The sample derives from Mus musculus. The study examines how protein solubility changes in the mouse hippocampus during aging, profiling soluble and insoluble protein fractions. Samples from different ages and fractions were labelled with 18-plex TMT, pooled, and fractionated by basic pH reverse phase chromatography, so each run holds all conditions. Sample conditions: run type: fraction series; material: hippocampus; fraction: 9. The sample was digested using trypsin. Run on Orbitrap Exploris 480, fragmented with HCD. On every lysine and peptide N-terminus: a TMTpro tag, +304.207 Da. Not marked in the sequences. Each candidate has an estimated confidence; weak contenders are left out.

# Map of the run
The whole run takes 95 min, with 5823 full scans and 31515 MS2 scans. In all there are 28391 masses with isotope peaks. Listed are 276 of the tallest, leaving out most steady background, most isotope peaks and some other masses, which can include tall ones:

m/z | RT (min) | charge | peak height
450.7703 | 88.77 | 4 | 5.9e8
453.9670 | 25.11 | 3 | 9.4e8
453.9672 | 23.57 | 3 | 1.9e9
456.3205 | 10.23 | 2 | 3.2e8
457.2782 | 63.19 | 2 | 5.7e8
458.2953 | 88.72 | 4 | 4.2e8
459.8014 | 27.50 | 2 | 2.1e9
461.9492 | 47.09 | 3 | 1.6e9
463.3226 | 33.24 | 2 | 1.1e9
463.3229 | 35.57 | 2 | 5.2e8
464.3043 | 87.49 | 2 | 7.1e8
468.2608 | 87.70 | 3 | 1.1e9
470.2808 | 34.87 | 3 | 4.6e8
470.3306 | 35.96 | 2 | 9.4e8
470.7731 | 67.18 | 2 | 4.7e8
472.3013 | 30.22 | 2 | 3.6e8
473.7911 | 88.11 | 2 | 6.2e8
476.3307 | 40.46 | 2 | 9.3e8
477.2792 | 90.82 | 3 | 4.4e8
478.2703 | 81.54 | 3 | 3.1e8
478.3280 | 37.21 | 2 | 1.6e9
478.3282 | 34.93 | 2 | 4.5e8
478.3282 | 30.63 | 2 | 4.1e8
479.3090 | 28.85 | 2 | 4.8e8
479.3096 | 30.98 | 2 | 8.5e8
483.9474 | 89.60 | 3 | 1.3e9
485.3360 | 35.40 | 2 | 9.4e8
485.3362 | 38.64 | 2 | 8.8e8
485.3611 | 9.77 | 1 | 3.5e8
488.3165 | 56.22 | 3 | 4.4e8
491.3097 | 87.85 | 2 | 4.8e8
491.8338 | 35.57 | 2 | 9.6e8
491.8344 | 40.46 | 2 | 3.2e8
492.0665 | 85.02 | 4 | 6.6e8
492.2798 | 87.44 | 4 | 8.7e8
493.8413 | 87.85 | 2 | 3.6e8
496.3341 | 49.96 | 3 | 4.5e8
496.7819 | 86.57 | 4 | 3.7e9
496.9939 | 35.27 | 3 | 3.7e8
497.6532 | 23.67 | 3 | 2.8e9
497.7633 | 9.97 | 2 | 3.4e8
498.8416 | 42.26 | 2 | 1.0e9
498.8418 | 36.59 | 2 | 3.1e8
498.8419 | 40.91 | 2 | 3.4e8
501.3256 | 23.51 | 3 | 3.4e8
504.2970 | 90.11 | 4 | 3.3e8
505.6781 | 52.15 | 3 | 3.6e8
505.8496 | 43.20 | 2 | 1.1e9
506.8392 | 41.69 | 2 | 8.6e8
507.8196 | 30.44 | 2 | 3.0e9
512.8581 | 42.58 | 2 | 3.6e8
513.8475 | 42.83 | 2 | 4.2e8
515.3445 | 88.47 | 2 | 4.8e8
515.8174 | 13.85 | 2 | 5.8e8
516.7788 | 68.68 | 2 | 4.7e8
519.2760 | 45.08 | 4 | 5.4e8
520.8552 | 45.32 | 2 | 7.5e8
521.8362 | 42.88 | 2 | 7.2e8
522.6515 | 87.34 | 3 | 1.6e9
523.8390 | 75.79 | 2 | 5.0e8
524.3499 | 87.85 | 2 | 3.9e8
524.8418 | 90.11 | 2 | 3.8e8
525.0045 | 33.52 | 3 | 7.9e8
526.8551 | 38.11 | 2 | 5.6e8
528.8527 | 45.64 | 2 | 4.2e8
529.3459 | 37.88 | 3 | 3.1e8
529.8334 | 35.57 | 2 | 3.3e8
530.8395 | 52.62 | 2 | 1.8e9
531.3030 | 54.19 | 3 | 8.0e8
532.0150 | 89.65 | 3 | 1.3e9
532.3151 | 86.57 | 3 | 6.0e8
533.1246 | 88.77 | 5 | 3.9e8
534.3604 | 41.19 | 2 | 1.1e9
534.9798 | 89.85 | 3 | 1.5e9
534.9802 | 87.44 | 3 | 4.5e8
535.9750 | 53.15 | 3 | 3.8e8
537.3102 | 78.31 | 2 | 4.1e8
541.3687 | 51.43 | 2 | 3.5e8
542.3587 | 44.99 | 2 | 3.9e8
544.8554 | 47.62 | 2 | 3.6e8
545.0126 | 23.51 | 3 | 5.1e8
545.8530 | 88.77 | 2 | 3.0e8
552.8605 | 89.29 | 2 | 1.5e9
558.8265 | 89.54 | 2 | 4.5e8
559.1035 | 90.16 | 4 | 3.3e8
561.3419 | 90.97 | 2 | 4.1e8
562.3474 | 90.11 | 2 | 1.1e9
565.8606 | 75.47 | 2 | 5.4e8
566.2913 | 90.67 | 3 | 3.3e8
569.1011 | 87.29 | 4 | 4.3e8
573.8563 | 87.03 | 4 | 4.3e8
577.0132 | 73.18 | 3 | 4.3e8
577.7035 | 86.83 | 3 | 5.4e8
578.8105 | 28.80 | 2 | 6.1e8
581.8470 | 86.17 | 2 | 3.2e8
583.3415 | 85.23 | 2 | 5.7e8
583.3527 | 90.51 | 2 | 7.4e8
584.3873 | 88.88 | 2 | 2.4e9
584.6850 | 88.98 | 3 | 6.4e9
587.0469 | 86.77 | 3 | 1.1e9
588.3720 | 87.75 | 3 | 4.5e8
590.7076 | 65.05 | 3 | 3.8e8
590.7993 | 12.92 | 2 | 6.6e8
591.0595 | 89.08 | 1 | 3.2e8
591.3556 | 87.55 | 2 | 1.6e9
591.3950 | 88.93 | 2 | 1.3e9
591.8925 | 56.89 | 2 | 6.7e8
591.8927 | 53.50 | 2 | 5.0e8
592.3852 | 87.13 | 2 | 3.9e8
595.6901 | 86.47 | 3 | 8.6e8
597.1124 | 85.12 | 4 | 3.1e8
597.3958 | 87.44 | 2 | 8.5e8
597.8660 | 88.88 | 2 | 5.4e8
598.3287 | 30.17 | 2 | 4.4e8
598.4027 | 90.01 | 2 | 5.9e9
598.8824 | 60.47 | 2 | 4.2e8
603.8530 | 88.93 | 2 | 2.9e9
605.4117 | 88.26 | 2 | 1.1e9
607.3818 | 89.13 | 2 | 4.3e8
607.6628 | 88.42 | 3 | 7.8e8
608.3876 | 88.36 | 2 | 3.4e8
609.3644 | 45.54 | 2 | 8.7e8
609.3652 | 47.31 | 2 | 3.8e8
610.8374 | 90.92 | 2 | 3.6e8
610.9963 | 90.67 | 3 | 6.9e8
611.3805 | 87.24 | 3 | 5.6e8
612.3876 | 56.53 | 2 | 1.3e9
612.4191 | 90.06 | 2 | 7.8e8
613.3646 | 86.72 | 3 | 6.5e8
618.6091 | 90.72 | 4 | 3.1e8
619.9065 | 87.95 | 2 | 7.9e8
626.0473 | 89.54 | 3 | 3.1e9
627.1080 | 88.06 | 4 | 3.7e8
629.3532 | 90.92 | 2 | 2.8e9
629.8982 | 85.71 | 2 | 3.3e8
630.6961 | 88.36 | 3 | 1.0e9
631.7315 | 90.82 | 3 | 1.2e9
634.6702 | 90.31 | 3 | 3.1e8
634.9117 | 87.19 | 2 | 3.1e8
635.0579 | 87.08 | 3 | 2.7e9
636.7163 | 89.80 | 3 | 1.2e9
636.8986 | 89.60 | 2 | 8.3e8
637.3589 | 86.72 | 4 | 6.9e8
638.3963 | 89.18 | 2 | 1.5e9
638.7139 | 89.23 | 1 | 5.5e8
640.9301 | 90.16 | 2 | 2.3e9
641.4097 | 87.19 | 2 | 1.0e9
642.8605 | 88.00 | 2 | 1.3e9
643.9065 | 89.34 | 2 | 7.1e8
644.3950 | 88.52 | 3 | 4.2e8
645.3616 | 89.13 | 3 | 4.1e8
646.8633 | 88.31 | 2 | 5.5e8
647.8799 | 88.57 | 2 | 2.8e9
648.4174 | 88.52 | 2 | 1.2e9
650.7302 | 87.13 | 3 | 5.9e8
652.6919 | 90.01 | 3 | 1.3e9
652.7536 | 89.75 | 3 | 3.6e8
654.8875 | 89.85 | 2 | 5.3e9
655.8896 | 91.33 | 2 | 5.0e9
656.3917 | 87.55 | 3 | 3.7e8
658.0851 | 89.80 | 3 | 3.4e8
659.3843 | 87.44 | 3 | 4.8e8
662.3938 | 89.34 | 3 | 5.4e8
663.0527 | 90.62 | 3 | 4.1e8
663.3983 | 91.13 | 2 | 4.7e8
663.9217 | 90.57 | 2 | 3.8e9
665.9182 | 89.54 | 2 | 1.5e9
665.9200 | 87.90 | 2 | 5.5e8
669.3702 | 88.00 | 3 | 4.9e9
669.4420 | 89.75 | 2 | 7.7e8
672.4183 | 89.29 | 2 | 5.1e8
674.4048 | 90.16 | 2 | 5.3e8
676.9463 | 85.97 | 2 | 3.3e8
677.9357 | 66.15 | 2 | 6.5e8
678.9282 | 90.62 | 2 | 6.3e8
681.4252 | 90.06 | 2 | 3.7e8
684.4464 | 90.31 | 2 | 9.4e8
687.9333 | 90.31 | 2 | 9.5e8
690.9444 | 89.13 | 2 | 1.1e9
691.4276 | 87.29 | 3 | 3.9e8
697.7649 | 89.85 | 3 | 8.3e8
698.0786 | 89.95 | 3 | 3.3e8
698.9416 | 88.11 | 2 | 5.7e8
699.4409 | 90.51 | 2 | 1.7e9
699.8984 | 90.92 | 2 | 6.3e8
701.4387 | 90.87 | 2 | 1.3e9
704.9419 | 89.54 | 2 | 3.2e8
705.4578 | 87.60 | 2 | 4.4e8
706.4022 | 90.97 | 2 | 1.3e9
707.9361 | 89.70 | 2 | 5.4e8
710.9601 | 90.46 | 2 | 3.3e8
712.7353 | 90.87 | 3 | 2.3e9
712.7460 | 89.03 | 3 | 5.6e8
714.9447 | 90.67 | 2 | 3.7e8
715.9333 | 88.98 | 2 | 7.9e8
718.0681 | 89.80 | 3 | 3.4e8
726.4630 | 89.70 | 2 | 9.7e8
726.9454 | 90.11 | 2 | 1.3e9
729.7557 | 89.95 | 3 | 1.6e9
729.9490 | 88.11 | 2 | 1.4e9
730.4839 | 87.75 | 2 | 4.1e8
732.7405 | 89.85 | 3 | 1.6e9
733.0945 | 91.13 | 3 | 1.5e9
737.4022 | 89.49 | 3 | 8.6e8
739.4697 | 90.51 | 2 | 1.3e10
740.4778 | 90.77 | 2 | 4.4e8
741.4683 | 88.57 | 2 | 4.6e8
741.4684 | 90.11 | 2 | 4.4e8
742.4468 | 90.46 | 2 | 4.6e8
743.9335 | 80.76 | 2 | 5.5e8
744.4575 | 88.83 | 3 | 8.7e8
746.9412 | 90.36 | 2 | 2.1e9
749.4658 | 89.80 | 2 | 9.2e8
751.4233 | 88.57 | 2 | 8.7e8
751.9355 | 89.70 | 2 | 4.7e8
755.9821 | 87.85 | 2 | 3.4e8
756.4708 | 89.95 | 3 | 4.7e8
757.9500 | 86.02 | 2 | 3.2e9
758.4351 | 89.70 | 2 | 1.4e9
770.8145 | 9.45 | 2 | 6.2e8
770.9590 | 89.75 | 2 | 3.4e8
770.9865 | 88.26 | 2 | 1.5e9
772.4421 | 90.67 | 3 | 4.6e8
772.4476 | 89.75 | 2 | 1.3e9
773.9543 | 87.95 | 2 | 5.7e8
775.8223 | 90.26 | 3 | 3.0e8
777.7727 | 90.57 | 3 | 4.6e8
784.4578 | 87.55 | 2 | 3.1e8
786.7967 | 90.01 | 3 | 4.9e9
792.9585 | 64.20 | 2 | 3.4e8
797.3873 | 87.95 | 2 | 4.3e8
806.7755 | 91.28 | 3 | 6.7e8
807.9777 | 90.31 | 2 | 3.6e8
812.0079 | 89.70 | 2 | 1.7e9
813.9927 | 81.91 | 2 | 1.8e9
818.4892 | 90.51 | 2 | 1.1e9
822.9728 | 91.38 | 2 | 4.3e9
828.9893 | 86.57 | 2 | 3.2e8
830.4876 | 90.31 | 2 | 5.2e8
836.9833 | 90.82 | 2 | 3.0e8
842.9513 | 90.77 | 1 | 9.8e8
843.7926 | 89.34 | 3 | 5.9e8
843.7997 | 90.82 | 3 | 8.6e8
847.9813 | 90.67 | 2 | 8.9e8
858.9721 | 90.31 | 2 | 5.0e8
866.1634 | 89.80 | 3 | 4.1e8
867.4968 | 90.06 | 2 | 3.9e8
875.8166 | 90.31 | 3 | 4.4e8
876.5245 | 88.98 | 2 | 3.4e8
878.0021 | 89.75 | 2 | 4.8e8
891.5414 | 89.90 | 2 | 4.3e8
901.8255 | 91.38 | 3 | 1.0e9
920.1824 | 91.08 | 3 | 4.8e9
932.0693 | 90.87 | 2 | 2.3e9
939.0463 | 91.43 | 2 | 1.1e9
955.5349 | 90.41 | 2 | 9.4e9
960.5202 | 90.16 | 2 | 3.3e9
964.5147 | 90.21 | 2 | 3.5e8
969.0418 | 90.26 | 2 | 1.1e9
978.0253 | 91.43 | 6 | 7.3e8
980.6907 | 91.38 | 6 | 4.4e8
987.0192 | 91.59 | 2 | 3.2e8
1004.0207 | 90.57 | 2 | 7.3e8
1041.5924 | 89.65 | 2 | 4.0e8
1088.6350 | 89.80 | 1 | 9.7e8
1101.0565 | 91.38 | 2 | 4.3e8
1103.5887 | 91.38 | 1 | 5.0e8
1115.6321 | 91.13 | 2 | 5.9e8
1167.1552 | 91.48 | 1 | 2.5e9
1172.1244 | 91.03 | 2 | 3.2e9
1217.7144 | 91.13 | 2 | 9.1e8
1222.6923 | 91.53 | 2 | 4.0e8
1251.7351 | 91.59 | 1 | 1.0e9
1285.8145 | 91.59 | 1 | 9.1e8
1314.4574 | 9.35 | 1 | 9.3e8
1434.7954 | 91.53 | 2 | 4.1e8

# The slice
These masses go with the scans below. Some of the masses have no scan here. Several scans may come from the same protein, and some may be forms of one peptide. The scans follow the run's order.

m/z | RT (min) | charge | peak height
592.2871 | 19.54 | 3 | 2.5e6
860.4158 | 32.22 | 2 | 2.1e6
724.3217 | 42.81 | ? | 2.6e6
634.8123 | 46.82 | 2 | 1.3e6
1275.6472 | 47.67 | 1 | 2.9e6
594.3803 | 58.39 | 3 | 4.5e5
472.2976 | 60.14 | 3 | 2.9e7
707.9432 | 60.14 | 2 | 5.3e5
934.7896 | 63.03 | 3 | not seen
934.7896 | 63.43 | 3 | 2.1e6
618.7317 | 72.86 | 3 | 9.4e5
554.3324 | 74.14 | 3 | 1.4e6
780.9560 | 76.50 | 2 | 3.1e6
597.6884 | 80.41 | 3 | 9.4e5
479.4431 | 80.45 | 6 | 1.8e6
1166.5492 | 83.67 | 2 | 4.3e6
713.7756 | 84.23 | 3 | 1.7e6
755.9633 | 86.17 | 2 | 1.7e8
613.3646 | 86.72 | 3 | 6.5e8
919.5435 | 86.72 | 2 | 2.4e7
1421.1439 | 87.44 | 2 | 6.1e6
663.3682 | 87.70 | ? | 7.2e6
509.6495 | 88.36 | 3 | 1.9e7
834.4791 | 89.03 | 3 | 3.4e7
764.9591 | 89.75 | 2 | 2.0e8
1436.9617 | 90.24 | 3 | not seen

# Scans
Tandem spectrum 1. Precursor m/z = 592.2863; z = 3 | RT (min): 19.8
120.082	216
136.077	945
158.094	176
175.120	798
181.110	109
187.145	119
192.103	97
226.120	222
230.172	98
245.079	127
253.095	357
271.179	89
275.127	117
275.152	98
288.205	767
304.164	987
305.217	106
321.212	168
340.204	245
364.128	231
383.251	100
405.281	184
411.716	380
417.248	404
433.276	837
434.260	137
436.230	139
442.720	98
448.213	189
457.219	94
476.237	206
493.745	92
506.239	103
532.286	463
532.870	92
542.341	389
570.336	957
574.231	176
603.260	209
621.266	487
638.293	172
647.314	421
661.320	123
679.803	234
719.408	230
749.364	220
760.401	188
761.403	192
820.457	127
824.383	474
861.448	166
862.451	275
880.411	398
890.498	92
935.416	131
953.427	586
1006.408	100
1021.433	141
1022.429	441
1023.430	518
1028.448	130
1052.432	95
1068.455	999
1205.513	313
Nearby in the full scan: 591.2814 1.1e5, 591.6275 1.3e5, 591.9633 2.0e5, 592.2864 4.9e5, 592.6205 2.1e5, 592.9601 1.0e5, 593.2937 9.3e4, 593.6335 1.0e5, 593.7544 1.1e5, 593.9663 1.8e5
Possible identities:
  QHHDEYEDEIR (0.99)
Peak labels: 1068.455 is y8; 570.336 is b2; 136.077 is immonium Y; 433.276 is b1; 175.120 is y1; 288.205 is y2; 953.427 is y7; 824.383 is y6; 417.248 is y3; 542.341 is a2; 411.716 is b4²⁺; 253.095 is int HD; 1205.513 is y9; 679.803 is b8²⁺; 603.260 is y9²⁺; 476.237 is b5²⁺; 405.281 is a1; 158.094 is y1-NH3; 935.416 is y7-H2O; 245.079 is int DE; 661.320 is y5; 275.127 is int HH; 305.217 is cleaved tag; 271.179 is y2-NH3

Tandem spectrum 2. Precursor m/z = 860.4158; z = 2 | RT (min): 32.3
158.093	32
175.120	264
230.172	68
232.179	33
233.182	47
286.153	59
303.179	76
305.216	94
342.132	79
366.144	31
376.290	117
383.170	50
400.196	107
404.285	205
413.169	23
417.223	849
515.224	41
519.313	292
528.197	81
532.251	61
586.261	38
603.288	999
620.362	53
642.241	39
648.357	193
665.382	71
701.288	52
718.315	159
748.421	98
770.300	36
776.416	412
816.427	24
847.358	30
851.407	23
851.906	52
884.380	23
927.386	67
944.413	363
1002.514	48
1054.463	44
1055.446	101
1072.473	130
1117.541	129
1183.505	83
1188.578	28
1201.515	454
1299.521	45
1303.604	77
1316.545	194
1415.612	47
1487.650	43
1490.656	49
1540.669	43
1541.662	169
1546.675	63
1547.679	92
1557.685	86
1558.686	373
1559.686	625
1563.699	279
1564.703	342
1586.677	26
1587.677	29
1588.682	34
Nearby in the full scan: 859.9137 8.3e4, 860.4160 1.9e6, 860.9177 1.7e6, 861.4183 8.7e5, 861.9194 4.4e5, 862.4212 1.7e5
Possible identities:
  VDEQPEDADNQR (0.99)
Peak labels: 603.288 is y5; 417.223 is y3; 1201.515 is y10; 776.416 is b4; 944.413 is y8; 519.313 is b2; 175.120 is y1; 404.285 is b1; 1316.545 is y11; 648.357 is b3; 718.315 is y6; 1072.473 is y9; 1117.541 is b7; 376.290 is a1; 400.196 is y3-NH3; 1055.446 is y9-NH3; 748.421 is a4; 305.216 is cleaved tag; 1183.505 is y10-H2O; 528.197 is int PEDAD; 342.132 is int PED; 1303.604 is b9; 303.179 is y2; 927.386 is y8-NH3; 532.251 is y4; 286.153 is y2-NH3; 620.362 is a3; 701.288 is y6-NH3; 851.906 is parent-NH3²⁺; 1002.514 is b6; 1299.521 is y11-NH3; 1054.463 is y9-H2O; 515.224 is y4-NH3; 642.241 is int PEDADN; 586.261 is y5-NH3; 158.093 is y1-NH3; 847.358 is y7; 1188.578 is b8; 851.407 is parent-H2O²⁺; 413.169 is int PEDA

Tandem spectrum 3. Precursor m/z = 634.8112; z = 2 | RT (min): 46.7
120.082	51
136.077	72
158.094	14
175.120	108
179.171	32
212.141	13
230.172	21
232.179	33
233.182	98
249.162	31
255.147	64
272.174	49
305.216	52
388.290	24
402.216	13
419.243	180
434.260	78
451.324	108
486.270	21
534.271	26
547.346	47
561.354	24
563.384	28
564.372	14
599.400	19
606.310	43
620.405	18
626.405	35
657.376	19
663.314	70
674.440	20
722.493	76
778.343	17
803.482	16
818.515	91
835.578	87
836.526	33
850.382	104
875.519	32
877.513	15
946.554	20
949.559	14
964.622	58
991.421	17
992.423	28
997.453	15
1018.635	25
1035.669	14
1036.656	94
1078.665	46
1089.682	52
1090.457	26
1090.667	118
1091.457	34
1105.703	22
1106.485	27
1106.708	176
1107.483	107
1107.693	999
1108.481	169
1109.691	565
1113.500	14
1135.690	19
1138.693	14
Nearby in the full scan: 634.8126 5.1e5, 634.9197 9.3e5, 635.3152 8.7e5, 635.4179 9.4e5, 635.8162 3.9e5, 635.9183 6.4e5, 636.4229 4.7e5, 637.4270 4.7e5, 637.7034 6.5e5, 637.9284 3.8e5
Possible identities:
  GEDEDFPR (0.99)
Peak labels: 419.243 is y3; 175.120 is y1; 850.382 is b5; 663.314 is y5; 255.147 is y2-NH3; 305.216 is cleaved tag; 120.082 is immonium F; 272.174 is y2; 606.310 is b3; 534.271 is y4; 778.343 is y6; 997.453 is b6; 158.094 is y1-NH3; 402.216 is y3-NH3

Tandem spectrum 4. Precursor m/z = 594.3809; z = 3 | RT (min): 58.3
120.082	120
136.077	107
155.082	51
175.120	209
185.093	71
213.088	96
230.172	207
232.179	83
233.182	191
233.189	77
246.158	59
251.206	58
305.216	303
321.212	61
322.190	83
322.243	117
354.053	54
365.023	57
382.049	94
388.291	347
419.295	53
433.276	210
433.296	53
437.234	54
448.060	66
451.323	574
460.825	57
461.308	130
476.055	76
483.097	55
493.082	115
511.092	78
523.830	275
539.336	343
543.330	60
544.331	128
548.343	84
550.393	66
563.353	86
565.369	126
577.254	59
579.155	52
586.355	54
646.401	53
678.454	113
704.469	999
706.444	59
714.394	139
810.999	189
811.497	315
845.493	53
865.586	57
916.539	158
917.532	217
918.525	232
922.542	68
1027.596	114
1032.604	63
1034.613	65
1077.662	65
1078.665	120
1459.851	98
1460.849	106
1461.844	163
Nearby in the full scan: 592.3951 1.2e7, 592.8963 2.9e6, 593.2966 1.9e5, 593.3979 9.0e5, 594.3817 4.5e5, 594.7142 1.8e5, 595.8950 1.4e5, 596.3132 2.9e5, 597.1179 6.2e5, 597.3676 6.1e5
Possible identities:
  QKPDPGVK (0.95)
Peak labels: 704.469 is y4; 451.323 is y1; 539.336 is b4²⁺; 305.216 is cleaved tag; 433.276 is b1; 550.393 is y2; 1077.662 is b4; 865.586 is b2; 433.296 is b2²⁺

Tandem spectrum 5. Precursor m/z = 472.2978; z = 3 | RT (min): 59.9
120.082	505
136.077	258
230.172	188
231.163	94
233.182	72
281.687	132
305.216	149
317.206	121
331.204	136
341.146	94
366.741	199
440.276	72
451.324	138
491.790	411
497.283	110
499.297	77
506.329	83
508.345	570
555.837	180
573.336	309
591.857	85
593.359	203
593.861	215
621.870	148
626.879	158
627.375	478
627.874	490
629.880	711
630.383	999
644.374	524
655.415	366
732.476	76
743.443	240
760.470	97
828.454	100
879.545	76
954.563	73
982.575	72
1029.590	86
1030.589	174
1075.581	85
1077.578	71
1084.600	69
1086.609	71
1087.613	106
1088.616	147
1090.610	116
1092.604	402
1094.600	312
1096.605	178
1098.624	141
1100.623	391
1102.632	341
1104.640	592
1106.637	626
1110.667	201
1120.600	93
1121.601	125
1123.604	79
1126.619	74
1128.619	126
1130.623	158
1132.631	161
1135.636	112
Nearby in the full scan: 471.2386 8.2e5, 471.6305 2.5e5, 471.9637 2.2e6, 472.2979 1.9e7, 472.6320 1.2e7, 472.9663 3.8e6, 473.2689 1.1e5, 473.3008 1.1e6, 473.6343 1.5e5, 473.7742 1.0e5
Possible identities:
  REAVFGK (0.99)
Peak labels: 508.345 is y2; 644.374 is b3-NH3; 120.082 is immonium F; 655.415 is y3; 573.336 is b2-NH3; 743.443 is b4-NH3; 305.216 is cleaved tag; 451.324 is y1; 331.204 is b3²⁺; 760.470 is b4; 231.163 is b1²⁺; 732.476 is a4; 954.563 is y6

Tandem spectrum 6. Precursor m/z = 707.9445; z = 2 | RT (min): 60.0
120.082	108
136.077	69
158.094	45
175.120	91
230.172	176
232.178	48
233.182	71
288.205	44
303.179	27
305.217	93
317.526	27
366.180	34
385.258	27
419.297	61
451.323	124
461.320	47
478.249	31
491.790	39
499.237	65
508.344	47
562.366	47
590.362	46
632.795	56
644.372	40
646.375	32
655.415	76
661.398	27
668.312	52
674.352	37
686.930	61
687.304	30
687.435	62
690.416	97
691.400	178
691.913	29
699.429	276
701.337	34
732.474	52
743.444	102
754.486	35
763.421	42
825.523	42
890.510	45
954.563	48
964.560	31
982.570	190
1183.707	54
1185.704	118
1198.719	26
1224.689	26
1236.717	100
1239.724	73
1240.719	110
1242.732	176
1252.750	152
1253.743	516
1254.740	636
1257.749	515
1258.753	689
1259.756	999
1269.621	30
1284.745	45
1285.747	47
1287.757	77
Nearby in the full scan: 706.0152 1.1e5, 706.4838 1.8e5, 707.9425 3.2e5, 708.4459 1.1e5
Same neutral mass as scan 5, in a different charge state and at about the same time. Recurring here: scan 5's y1, y2, y3 and y6.
Possible identities:
  REAVFGK (0.99)
Peak labels: 699.429 is parent-NH3²⁺; 451.323 is y1; 120.082 is immonium F; 743.444 is b4-NH3; 305.217 is cleaved tag; 655.415 is y3; 954.563 is y6; 508.344 is y2; 461.320 is b1; 562.366 is a2; 590.362 is b2; 890.510 is b5-NH3; 825.523 is y5; 644.372 is b3-NH3; 754.486 is y4; 964.560 is b6; 661.398 is b3

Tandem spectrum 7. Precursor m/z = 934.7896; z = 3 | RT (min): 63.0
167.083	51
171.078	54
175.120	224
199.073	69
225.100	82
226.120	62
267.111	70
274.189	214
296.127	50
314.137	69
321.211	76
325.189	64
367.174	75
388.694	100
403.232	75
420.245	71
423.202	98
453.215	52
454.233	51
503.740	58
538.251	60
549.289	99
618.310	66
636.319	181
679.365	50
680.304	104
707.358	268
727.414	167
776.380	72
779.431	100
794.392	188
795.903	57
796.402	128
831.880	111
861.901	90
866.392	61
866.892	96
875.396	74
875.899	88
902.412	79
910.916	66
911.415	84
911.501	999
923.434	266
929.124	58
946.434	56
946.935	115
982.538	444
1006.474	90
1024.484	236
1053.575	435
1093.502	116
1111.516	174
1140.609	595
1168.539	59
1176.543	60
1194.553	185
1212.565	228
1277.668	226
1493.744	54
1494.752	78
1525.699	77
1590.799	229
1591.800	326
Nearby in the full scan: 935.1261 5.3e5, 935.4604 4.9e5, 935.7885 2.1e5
Possible identities:
  DESASETSTPSEHSAAPSPQVEVR (0.99)
Peak labels: 911.501 is y8; 1140.609 is y11; 982.538 is y9; 1053.575 is y10; 1591.800 is y15+i; 707.358 is b4; 923.434 is b6; 1024.484 is b7; 1590.799 is y15; 1212.565 is b9; 1277.668 is y12; 175.120 is y1; 274.189 is y2; 794.392 is b5; 1194.553 is b9-H2O; 636.319 is b3; 1111.516 is b8; 727.414 is y6; 1093.502 is b8-H2O; 946.935 is b16²⁺+i; 831.880 is b13²⁺; 549.289 is b2; 866.892 is b14-H2O²⁺+i; 1006.474 is b7-H2O; 875.899 is b14²⁺+i; 911.415 is b15²⁺+i; 225.100 is int HS; 1494.752 is y14+i; 1525.699 is b12; 403.232 is y3; 367.174 is int HSAA; 875.396 is b14²⁺; 776.380 is b5-H2O; 420.245 is b1; 267.111 is int EH; 314.137 is int PSE; 618.310 is b3-H2O; 910.916 is b15²⁺; 325.189 is int PQV; 226.120 is int PQ; 866.392 is b14-H2O²⁺; 795.903 is y15²⁺; 946.434 is b16²⁺; 1493.744 is y14; 454.233 is int PQVE; 296.127 is int PSE-H2O; 679.365 is a4

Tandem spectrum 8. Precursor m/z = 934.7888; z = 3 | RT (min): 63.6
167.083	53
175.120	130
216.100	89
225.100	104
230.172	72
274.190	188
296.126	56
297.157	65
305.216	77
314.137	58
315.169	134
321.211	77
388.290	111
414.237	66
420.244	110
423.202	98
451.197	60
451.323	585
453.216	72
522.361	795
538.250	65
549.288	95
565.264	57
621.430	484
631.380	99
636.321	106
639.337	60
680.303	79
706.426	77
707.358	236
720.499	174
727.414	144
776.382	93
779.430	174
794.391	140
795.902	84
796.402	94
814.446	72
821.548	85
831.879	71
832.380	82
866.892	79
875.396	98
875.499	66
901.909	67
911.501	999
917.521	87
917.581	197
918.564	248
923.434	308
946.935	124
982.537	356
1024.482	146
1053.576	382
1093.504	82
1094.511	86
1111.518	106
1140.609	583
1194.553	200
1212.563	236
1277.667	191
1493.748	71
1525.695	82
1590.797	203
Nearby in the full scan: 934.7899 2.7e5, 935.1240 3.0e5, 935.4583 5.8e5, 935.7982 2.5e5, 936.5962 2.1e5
The same precursor as scan 7. The peaks in common include that scan's y8, y9, y10, y11, y12, y14, y15 and y15²⁺.
Possible identities:
  DESASETSTPSEHSAAPSPQVEVR (0.99)
Peak labels: 911.501 is y8; 1140.609 is y11; 1053.576 is y10; 982.537 is y9; 923.434 is b6; 707.358 is b4; 1212.563 is b9; 1590.797 is y15; 1194.553 is b9-H2O; 1277.667 is y12; 274.190 is y2; 1024.482 is b7; 727.414 is y6; 794.391 is b5; 175.120 is y1; 420.244 is b1; 1111.518 is b8; 636.321 is b3; 225.100 is int HS; 875.396 is b14²⁺; 549.288 is b2; 796.402 is y15²⁺+i; 776.382 is b5-H2O; 1094.511 is b8-H2O+i; 795.902 is y15²⁺; 1525.695 is b12; 832.380 is b13²⁺+i; 1093.504 is b8-H2O; 305.216 is cleaved tag; 814.446 is y7; 1493.748 is y14; 831.879 is b13²⁺; 901.909 is b15-H2O²⁺; 639.337 is y12²⁺; 451.197 is int PSEH; 314.137 is int PSE; 296.126 is int PSE-H2O

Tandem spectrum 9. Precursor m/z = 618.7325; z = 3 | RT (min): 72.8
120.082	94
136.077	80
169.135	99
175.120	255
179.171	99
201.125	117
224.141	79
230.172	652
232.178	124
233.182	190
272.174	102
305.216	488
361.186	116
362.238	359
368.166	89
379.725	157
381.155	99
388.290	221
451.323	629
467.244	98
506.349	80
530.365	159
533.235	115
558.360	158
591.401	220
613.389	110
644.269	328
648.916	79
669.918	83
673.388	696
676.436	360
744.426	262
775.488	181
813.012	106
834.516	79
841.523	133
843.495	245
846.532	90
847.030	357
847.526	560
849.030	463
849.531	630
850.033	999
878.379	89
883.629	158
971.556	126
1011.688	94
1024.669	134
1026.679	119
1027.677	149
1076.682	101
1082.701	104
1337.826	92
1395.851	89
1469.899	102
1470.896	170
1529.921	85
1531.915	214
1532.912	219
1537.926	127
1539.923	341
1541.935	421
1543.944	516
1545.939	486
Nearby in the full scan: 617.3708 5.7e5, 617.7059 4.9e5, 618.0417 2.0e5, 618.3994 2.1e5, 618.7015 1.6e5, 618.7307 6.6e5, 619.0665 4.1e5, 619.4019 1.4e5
Possible identities:
  GPVDAVQKK (0.99)
Peak labels: 673.388 is b4; 451.323 is y1; 305.216 is cleaved tag; 362.238 is b1; 744.426 is b5; 843.495 is b6; 591.401 is y5²⁺; 530.365 is a3; 883.629 is y2; 558.360 is b3; 971.556 is b7; 1011.688 is y3; 506.349 is y3²⁺; 648.916 is y6²⁺

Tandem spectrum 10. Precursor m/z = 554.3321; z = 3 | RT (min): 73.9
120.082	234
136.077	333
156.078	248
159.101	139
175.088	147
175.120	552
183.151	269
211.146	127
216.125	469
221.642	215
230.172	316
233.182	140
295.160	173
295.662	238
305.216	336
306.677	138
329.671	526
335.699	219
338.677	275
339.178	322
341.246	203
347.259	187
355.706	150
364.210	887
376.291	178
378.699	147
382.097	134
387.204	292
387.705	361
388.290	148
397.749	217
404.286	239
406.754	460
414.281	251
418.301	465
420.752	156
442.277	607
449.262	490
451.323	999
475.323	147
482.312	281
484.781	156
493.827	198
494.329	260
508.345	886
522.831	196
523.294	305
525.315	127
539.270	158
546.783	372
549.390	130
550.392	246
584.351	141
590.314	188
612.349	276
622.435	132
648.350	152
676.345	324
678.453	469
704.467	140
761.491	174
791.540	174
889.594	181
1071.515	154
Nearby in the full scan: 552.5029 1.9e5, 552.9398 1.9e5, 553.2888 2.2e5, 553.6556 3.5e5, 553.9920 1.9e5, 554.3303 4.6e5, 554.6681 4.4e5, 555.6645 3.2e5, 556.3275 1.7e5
Possible identities:
  HM[+15.9949]SPPLGLGK (0.99)
Peak labels: 451.323 is y1; 508.345 is y2; 442.277 is b1; 329.671 is b3-H2O²⁺; 678.453 is y4; 305.216 is cleaved tag; 676.345 is b3; 387.204 is b4²⁺; 612.349 is b3-CH4SO; 338.677 is b3²⁺; 414.281 is a1; 221.642 is b1²⁺; 791.540 is y5; 295.160 is b2²⁺; 648.350 is a3; 525.315 is b2-CH4SO

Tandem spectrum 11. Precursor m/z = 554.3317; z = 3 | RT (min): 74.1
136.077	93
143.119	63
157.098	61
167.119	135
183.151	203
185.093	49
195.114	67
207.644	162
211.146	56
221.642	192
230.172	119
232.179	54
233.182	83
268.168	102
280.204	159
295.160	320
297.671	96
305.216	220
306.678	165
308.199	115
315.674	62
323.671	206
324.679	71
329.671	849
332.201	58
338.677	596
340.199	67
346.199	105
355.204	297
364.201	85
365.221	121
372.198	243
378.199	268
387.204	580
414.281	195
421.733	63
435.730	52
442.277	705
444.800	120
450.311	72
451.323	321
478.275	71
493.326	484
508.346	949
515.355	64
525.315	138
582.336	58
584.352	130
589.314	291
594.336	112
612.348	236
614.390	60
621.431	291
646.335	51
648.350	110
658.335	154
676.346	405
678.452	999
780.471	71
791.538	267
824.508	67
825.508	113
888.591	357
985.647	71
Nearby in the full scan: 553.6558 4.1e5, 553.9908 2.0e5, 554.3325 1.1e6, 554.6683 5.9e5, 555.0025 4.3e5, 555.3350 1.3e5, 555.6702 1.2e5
The same precursor as scan 10 and at about the same time. Recurring here: scan 10's b2²⁺, b3, b3²⁺, b4²⁺, y1, y2, y4 and y5.
Possible identities:
  HM[+15.9949]SPPLGLGK (0.99)
Peak labels: 678.452 is y4; 508.346 is y2; 329.671 is b3-H2O²⁺; 442.277 is b1; 338.677 is b3²⁺; 387.204 is b4²⁺; 493.326 is y7²⁺; 676.346 is b3; 888.591 is y6; 451.323 is y1; 295.160 is b2²⁺; 589.314 is b2; 621.431 is y3; 378.199 is b4-H2O²⁺; 791.538 is y5; 612.348 is b3-CH4SO; 305.216 is cleaved tag; 183.151 is int PL-CO; 414.281 is a1; 221.642 is b1²⁺; 658.335 is b3-H2O; 525.315 is b2-CH4SO; 167.119 is int PP-CO; 365.221 is int PPLG; 444.800 is y6²⁺; 308.199 is int PPL; 648.350 is a3; 268.168 is int PLG; 985.647 is y7; 195.114 is int PP; 157.098 is int SP-CO; 211.146 is int PL; 435.730 is b5²⁺; 185.093 is int SP

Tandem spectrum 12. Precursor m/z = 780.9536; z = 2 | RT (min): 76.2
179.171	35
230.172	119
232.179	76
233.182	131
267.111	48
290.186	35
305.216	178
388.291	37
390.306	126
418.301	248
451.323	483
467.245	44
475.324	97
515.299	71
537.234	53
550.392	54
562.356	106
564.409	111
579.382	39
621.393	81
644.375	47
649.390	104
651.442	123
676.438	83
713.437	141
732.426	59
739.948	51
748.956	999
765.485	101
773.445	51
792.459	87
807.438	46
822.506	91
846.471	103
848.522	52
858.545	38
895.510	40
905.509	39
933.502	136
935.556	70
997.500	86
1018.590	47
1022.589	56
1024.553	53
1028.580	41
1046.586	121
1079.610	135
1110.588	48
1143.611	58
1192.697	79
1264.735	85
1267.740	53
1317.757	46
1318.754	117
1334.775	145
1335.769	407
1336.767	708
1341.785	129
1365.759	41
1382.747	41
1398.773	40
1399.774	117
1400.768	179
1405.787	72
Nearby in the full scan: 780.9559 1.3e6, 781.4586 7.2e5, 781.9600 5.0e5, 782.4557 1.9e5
Possible identities:
  LGSSM[+15.9949]NSIK (0.99)
Peak labels: 748.956 is parent-CH4SO²⁺; 451.323 is y1; 418.301 is b1; 305.216 is cleaved tag; 933.502 is b7-CH4SO; 1079.610 is y8-CH4SO; 390.306 is a1; 651.442 is y3; 1046.586 is b8-CH4SO; 564.409 is y2; 562.356 is b3; 649.390 is b4; 846.471 is b6-CH4SO; 765.485 is y4; 475.324 is b2; 997.500 is b7; 621.393 is a4; 935.556 is y6-CH4SO; 732.426 is b5-CH4SO; 1143.611 is y8; 1022.589 is y7-CH4SO; 848.522 is y5-CH4SO; 1110.588 is b8

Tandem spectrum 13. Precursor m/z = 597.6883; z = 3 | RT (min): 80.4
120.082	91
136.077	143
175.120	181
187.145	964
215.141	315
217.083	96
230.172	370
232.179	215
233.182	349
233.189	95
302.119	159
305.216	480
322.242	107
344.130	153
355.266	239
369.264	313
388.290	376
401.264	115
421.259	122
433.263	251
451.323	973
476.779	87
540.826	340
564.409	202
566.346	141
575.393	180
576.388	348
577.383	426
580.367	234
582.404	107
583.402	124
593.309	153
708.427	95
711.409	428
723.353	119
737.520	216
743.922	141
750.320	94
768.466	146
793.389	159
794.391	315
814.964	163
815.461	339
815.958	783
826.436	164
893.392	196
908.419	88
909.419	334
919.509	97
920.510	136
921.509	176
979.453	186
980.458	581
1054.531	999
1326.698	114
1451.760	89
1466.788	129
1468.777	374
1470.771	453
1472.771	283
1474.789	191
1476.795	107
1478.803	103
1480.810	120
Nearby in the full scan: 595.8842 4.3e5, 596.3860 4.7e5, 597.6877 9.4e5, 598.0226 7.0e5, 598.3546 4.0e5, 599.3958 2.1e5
Possible identities:
  KPMDMEK (0.98)
Peak labels: 1054.531 is y6; 451.323 is y1; 305.216 is cleaved tag; 711.409 is y3; 540.826 is b4²⁺; 369.264 is b1²⁺; 580.367 is y2; 737.520 is b1; 826.436 is y4; 344.130 is int PMD

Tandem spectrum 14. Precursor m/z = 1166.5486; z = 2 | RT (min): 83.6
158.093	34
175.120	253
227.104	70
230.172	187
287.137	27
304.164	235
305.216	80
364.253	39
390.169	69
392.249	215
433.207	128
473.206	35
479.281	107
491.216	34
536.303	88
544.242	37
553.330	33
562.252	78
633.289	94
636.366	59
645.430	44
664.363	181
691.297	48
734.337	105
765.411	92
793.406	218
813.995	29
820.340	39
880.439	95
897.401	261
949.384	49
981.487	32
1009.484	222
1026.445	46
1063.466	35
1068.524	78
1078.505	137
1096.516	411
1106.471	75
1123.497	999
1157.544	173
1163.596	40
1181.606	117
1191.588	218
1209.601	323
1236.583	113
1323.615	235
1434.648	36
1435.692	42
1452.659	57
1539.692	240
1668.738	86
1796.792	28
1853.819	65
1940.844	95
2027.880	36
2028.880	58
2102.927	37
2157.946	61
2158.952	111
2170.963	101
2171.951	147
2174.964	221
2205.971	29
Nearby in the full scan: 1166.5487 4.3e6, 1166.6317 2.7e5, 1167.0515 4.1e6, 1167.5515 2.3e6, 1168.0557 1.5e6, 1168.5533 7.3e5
Possible identities:
  SSGQESESIPEYTAEEER (0.99)
Peak labels: 1123.497 is y9; 1096.516 is b8; 1209.601 is b9; 897.401 is y7; 175.120 is y1; 1539.692 is y13; 304.164 is y2; 1323.615 is y11; 1009.484 is b7; 793.406 is b5; 1191.588 is b9-H2O; 392.249 is b1; 664.363 is b4; 1157.544 is parent-H2O²⁺; 1078.505 is b8-H2O; 433.207 is y3; 1181.606 is a9; 1236.583 is y10; 479.281 is b2; 734.337 is y6; 880.439 is b6; 1940.844 is y17; 633.289 is y5; 765.411 is a5; 536.303 is b3; 1668.738 is y14; 305.216 is cleaved tag; 1068.524 is a8; 562.252 is y4; 1106.471 is y9-NH3; 227.104 is int PE; 390.169 is int PEY; 1853.819 is y16; 636.366 is a4; 1452.659 is y12; 691.297 is int PEYTAE; 1026.445 is y8; 1435.692 is b11; 364.253 is a1; 544.242 is y4-H2O; 1434.648 is y12-H2O; 491.216 is int PEYT; 158.093 is y1-NH3; 981.487 is a7; 1796.792 is y15; 287.137 is y2-NH3

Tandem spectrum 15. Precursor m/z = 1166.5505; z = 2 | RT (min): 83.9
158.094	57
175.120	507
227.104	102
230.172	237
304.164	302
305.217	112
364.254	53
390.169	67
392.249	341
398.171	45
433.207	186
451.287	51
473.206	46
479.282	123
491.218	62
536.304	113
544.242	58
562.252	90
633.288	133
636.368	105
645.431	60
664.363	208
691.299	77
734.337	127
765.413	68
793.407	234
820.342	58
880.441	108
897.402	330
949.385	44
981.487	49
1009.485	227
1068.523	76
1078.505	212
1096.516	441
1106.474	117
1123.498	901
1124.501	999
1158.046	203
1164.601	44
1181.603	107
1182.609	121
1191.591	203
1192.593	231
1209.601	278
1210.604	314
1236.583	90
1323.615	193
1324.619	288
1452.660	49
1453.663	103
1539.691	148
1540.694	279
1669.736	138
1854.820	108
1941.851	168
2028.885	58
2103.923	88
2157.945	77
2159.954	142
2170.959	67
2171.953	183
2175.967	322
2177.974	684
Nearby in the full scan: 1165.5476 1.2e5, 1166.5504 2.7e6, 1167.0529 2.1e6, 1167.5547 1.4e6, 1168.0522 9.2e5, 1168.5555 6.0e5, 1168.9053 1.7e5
The same precursor as scan 14 and at about the same time. The peaks in common include scan 14's y5, y6, y7, y9, y10, y11, y12 and y13.
Possible identities:
  SSGQESESIPEYTAEEER (0.99)
Peak labels: 1124.501 is y9+i; 1123.498 is y9; 175.120 is y1; 1096.516 is b8; 392.249 is b1; 897.402 is y7; 1210.604 is b9+i; 304.164 is y2; 1324.619 is y11+i; 1209.601 is b9; 793.407 is b5; 1192.593 is b9-H2O+i; 1009.485 is b7; 1078.505 is b8-H2O; 664.363 is b4; 1158.046 is parent-NH3²⁺; 1191.591 is b9-H2O; 1323.615 is y11; 433.207 is y3; 1539.691 is y13; 633.288 is y5; 734.337 is y6; 479.282 is b2; 1182.609 is a9+i; 1106.474 is y9-NH3; 536.304 is b3; 305.217 is cleaved tag; 880.441 is b6; 1181.603 is a9; 636.368 is a4; 227.104 is int PE; 1236.583 is y10; 562.252 is y4; 691.299 is int PEYTAE; 1068.523 is a8; 765.413 is a5; 390.169 is int PEY; 491.218 is int PEYT; 544.242 is y4-H2O; 158.094 is y1-NH3; 364.254 is a1; 451.287 is a2; 981.487 is a7; 1452.660 is y12

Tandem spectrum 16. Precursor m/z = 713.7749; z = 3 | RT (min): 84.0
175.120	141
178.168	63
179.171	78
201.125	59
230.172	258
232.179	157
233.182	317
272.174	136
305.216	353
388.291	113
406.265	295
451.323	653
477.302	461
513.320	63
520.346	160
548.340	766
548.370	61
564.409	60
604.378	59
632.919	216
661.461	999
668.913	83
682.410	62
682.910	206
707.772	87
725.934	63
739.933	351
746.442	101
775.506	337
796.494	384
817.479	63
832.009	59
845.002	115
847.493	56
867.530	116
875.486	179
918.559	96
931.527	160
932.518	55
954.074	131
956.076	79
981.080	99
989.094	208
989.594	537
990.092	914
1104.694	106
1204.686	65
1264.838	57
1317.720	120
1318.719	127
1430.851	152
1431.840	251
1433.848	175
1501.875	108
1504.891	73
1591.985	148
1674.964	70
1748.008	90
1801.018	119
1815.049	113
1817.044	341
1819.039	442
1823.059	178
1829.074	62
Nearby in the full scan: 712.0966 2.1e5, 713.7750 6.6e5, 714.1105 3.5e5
Possible identities:
  TAAPTEGKNPLK (0.99)
Peak labels: 661.461 is y3; 548.340 is b3; 451.323 is y1; 477.302 is b2; 796.494 is y9²⁺; 305.216 is cleaved tag; 739.933 is b9²⁺; 775.506 is y4; 406.265 is b1; 632.919 is y6²⁺; 682.910 is b8²⁺; 875.486 is b6; 931.527 is int PTEGKN; 520.346 is a3; 1591.985 is y9; 867.530 is y11²⁺; 845.002 is b11²⁺; 746.442 is b5; 707.772 is parent-H2O³⁺; 817.479 is int PTEGK; 564.409 is y2; 604.378 is int GKN; 832.009 is y10²⁺; 1264.838 is y6; 847.493 is a6

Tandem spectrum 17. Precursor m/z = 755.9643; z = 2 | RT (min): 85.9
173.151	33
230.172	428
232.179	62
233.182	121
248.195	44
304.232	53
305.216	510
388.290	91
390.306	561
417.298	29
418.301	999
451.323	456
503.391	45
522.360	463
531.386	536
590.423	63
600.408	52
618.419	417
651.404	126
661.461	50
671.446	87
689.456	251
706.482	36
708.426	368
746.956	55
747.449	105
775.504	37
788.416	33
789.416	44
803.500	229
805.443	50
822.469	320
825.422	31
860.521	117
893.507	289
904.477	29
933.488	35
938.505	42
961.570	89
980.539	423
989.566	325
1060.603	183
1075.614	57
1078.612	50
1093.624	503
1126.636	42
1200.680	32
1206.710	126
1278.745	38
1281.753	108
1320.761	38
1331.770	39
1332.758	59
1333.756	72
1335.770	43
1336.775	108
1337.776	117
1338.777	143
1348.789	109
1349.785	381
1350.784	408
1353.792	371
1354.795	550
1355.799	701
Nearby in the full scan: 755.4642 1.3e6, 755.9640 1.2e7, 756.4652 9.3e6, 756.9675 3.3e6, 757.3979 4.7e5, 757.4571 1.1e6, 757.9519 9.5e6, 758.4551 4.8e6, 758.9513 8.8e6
Possible identities:
  ILSANGEAK (0.99)
Peak labels: 418.301 is b1; 390.306 is a1; 531.386 is b2; 305.216 is cleaved tag; 1093.624 is y8; 522.360 is y2; 451.323 is y1; 980.539 is y7; 618.419 is b3; 708.426 is y4; 989.566 is b7; 822.469 is y5; 893.507 is y6; 689.456 is b4; 803.500 is b5; 1060.603 is b8; 651.404 is y3; 860.521 is b6; 747.449 is parent-NH3²⁺; 961.570 is a7; 671.446 is b4-H2O; 590.423 is a3; 1075.614 is y8-H2O; 746.956 is parent-H2O²⁺; 600.408 is b3-H2O; 661.461 is a4; 805.443 is y5-NH3; 503.391 is a2; 775.504 is a5

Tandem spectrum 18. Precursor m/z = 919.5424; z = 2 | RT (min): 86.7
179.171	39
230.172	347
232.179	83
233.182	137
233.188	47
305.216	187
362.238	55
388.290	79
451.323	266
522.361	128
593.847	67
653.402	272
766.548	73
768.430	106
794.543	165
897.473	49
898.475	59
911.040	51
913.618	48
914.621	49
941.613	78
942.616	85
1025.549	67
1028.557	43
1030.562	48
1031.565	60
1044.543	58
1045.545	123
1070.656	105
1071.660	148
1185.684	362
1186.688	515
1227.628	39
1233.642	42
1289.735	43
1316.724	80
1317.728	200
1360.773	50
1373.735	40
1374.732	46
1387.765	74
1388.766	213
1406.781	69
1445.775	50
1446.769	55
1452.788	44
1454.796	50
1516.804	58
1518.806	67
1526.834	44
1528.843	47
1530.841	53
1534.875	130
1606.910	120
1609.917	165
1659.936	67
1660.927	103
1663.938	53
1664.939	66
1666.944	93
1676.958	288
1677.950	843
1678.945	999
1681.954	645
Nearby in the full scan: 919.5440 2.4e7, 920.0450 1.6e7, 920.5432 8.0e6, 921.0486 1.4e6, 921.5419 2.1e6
Possible identities:
  GKFEDMAK (0.99)
Peak labels: 1186.688 is b5+i; 1185.684 is b5; 653.402 is y3; 451.323 is y1; 305.216 is cleaved tag; 794.543 is b2; 522.361 is y2; 768.430 is y4; 1070.656 is b4; 942.616 is b3+i; 1316.724 is b6; 941.613 is b3; 1387.765 is b7; 766.548 is a2; 1044.543 is y6; 362.238 is b1; 914.621 is a3+i; 897.473 is y5; 913.618 is a3

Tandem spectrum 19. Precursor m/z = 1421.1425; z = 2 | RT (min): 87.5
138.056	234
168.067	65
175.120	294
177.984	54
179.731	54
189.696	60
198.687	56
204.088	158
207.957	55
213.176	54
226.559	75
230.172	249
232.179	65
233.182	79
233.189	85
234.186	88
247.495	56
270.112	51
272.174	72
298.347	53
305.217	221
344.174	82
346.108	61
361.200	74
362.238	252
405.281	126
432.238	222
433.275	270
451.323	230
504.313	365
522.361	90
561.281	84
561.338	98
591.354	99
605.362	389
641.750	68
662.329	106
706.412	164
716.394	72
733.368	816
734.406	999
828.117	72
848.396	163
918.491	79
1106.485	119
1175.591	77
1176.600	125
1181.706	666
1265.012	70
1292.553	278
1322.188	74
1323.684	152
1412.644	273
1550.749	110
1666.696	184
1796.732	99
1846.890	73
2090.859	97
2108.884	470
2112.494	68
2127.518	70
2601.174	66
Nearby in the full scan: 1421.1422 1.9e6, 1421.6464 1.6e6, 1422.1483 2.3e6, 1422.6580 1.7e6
Possible identities:
  GAATEPSQEGSTEGEEEDATEAWR (0.99)
Peak labels: 734.406 is b5; 733.368 is y6; 605.362 is b4; 504.313 is b3; 175.120 is y1; 1292.553 is y11; 433.275 is b2; 362.238 is b1; 432.238 is y3; 305.217 is cleaved tag; 1666.696 is y15; 706.412 is a5; 848.396 is y7; 405.281 is a2; 1106.485 is y9; 662.329 is y5; 2090.859 is y19-NH3; 561.281 is y4; 344.174 is y2-NH3; 918.491 is b7; 1175.591 is b9; 361.200 is y2; 716.394 is b5-H2O

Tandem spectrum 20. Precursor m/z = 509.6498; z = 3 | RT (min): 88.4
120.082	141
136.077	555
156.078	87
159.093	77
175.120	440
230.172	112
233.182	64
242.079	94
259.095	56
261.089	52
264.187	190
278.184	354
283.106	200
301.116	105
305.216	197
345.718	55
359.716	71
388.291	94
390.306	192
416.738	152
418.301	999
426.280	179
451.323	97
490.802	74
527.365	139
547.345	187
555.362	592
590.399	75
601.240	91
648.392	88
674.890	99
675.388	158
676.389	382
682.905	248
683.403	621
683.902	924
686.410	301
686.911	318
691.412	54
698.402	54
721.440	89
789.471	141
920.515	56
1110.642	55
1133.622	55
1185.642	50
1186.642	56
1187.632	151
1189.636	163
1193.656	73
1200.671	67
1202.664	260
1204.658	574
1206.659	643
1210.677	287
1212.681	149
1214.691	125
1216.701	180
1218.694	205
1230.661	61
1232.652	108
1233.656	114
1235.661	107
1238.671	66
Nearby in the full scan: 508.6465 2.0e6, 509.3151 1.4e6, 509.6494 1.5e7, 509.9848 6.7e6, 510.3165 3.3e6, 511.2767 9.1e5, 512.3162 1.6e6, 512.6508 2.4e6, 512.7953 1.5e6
Possible identities:
  LEEIMKR (0.98)
Peak labels: 418.301 is b1; 175.120 is y1; 676.389 is b3; 305.216 is cleaved tag; 390.306 is a1; 547.345 is b2; 426.280 is y4²⁺; 789.471 is b4; 721.440 is y3-NH3; 648.392 is a3; 590.399 is y2-NH3; 490.802 is y5²⁺; 920.515 is b5

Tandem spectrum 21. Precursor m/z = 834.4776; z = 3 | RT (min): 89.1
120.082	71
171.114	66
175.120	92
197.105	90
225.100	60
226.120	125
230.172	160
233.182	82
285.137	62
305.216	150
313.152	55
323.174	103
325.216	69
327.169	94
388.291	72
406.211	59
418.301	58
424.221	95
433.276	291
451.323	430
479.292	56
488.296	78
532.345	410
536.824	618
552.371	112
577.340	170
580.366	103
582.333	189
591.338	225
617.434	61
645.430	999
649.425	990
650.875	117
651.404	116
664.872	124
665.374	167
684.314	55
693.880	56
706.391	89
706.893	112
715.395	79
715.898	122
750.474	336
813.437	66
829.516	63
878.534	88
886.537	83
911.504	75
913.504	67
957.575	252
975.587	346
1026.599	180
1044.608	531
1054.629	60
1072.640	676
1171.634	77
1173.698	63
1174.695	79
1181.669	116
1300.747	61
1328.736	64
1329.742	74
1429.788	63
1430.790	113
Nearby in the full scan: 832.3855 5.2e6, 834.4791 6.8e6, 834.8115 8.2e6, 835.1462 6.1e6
Possible identities:
  QVLPSGASHFTPPQTPTK (0.99)
Peak labels: 645.430 is b3; 649.425 is y3; 1072.640 is y7; 536.824 is y7²⁺; 1044.608 is b8; 451.323 is y1; 532.345 is b2; 975.587 is y6; 750.474 is y4; 433.276 is b1; 957.575 is b7; 591.338 is b9²⁺; 582.333 is b9-H2O²⁺; 1026.599 is b8-H2O; 665.374 is b10²⁺+i; 305.216 is cleaved tag; 226.120 is int PQ; 664.872 is b10²⁺; 715.898 is b11²⁺+i; 1181.669 is b9; 552.371 is y2; 706.893 is b11-H2O²⁺+i; 323.174 is int PPQ; 424.221 is int TPPQ; 327.169 is int PQT; 197.105 is int SH-CO; 706.391 is b11-H2O²⁺; 878.534 is y5; 886.537 is b6; 1174.695 is y8+i; 715.395 is b11²⁺; 488.296 is y6²⁺; 1329.742 is b10+i; 120.082 is immonium F; 325.216 is y3²⁺; 1328.736 is b10; 829.516 is b5; 1429.788 is b11; 1173.698 is y8; 285.137 is int HF; 1300.747 is a10; 617.434 is a3; 1054.629 is y7-H2O; 225.100 is int SH; 479.292 is y6-H2O²⁺; 313.152 is int PSGA

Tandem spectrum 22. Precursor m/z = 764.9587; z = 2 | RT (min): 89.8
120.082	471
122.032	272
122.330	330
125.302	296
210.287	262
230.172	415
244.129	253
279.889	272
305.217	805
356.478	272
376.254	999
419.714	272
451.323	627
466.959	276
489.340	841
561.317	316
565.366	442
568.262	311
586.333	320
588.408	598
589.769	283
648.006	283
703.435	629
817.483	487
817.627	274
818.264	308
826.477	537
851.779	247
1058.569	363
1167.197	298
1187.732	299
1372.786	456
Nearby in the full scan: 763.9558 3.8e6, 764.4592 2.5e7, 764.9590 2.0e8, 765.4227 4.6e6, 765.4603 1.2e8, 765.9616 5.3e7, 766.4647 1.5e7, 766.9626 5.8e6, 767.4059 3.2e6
Possible identities:
  ALVDNFNK (0.99)
Peak labels: 376.254 is b1; 489.340 is b2; 305.217 is cleaved tag; 703.435 is b4; 451.323 is y1; 588.408 is b3; 826.477 is y4; 817.483 is b5; 120.082 is immonium F; 565.366 is y2

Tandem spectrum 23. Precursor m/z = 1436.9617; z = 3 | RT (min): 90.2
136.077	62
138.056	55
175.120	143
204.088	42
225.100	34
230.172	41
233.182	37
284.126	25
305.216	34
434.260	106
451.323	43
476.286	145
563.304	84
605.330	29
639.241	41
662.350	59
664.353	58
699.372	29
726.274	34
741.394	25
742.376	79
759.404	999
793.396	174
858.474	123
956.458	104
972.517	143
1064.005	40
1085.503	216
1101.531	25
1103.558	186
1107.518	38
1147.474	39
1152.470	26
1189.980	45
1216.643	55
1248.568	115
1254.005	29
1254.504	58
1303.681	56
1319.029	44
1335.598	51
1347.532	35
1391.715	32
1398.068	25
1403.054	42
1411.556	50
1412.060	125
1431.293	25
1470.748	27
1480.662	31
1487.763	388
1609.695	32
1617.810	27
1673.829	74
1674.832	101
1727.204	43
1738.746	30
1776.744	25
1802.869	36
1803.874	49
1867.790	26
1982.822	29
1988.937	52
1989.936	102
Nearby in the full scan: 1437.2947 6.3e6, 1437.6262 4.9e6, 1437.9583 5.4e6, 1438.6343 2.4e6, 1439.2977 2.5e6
Possible identities:
  EETEYEYSGSEEEDDSHGEEGEPSSIMNVPGESTLR (0.99)
Peak labels: 759.404 is y7; 1487.763 is y14; 1085.503 is b6; 1103.558 is y10; 793.396 is b4; 476.286 is y4; 175.120 is y1; 972.517 is y9; 1412.060 is b22²⁺+i; 858.474 is y8; 1248.568 is b7; 434.260 is b1; 956.458 is b5; 1989.936 is y19+i; 1674.832 is y16+i; 563.304 is b2; 742.376 is y7-NH3; 1673.829 is y16; 136.077 is immonium Y; 662.350 is y6; 664.353 is b3; 1254.504 is b19²⁺+i; 1303.681 is y12; 1216.643 is y11; 1988.937 is y19; 1335.598 is b8; 1411.556 is b22²⁺; 1803.874 is y17+i; 1802.869 is y17; 305.216 is cleaved tag; 225.100 is int SH; 1254.005 is b19²⁺; 605.330 is y5; 1470.748 is y14-NH3; 1431.293 is parent-NH3³⁺; 284.126 is int GEP; 741.394 is y7-H2O

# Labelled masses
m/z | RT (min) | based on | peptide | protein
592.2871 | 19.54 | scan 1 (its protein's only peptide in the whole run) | QHHDEYEDEIR | Cpd (rests on one peptide)
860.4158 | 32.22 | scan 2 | VDEQPEDADNQR | Cacna1b
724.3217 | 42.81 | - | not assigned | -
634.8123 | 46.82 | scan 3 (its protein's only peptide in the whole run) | GEDEDFPR | Zcchc7 (rests on one peptide)
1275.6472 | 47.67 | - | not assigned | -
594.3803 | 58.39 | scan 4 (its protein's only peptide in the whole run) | QKPDPGVK | Gpatch1 (rests on one peptide)
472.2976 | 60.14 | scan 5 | REAVFGK | Atp2b1
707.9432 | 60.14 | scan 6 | REAVFGK | Atp2b1
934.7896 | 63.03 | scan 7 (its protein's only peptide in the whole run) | DESASETSTPSEHSAAPSPQVEVR | Myo18a (rests on one peptide)
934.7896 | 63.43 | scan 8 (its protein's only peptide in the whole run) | DESASETSTPSEHSAAPSPQVEVR | Myo18a (rests on one peptide)
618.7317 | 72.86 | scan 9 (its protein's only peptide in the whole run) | GPVDAVQKK | Plxnb2 (rests on one peptide)
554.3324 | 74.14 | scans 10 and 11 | HM[+15.9949]SPPLGLGK | Cacna1b
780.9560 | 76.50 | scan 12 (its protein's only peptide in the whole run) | LGSSM[+15.9949]NSIK | Erc2 (rests on one peptide)
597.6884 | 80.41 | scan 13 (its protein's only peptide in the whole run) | KPMDMEK | Pbrm1 (rests on one peptide)
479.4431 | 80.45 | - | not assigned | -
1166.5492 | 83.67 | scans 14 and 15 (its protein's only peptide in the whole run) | SSGQESESIPEYTAEEER | Prune2 (rests on one peptide)
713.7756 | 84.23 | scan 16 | TAAPTEGKNPLK | Rbm15
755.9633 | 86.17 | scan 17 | ILSANGEAK | Atp2b1
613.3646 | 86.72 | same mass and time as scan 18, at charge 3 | GKFEDMAK | Hmgb1
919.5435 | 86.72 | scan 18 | GKFEDMAK | Hmgb1
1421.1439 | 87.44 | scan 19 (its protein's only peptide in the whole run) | GAATEPSQEGSTEGEEEDATEAWR | Mon1a (rests on one peptide)
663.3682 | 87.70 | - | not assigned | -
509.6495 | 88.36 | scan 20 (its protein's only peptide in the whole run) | LEEIMKR | Map7d1 (rests on one peptide)
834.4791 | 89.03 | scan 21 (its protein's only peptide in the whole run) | QVLPSGASHFTPPQTPTK | Caskin1 (rests on one peptide)
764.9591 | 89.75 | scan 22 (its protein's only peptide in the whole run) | ALVDNFNK | Creld1 (rests on one peptide)
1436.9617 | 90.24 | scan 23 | EETEYEYSGSEEEDDSHGEEGEPSSIMNVPGESTLR | Mink1

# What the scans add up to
- Scans 2, 10 and 11: 2 peptides of Voltage-dependent N-type calcium channel subunit alpha-1B (Cacna1b, O55017). These scans cover residues 1040-1051 and 1746-1755 of its 2327 residues.
- Scans 5, 6 and 17: 2 peptides of Plasma membrane calcium-transporting ATPase 1 (Atp2b1, G5E829). These scans cover residues 81-87 and 614-622 of its 1220 residues.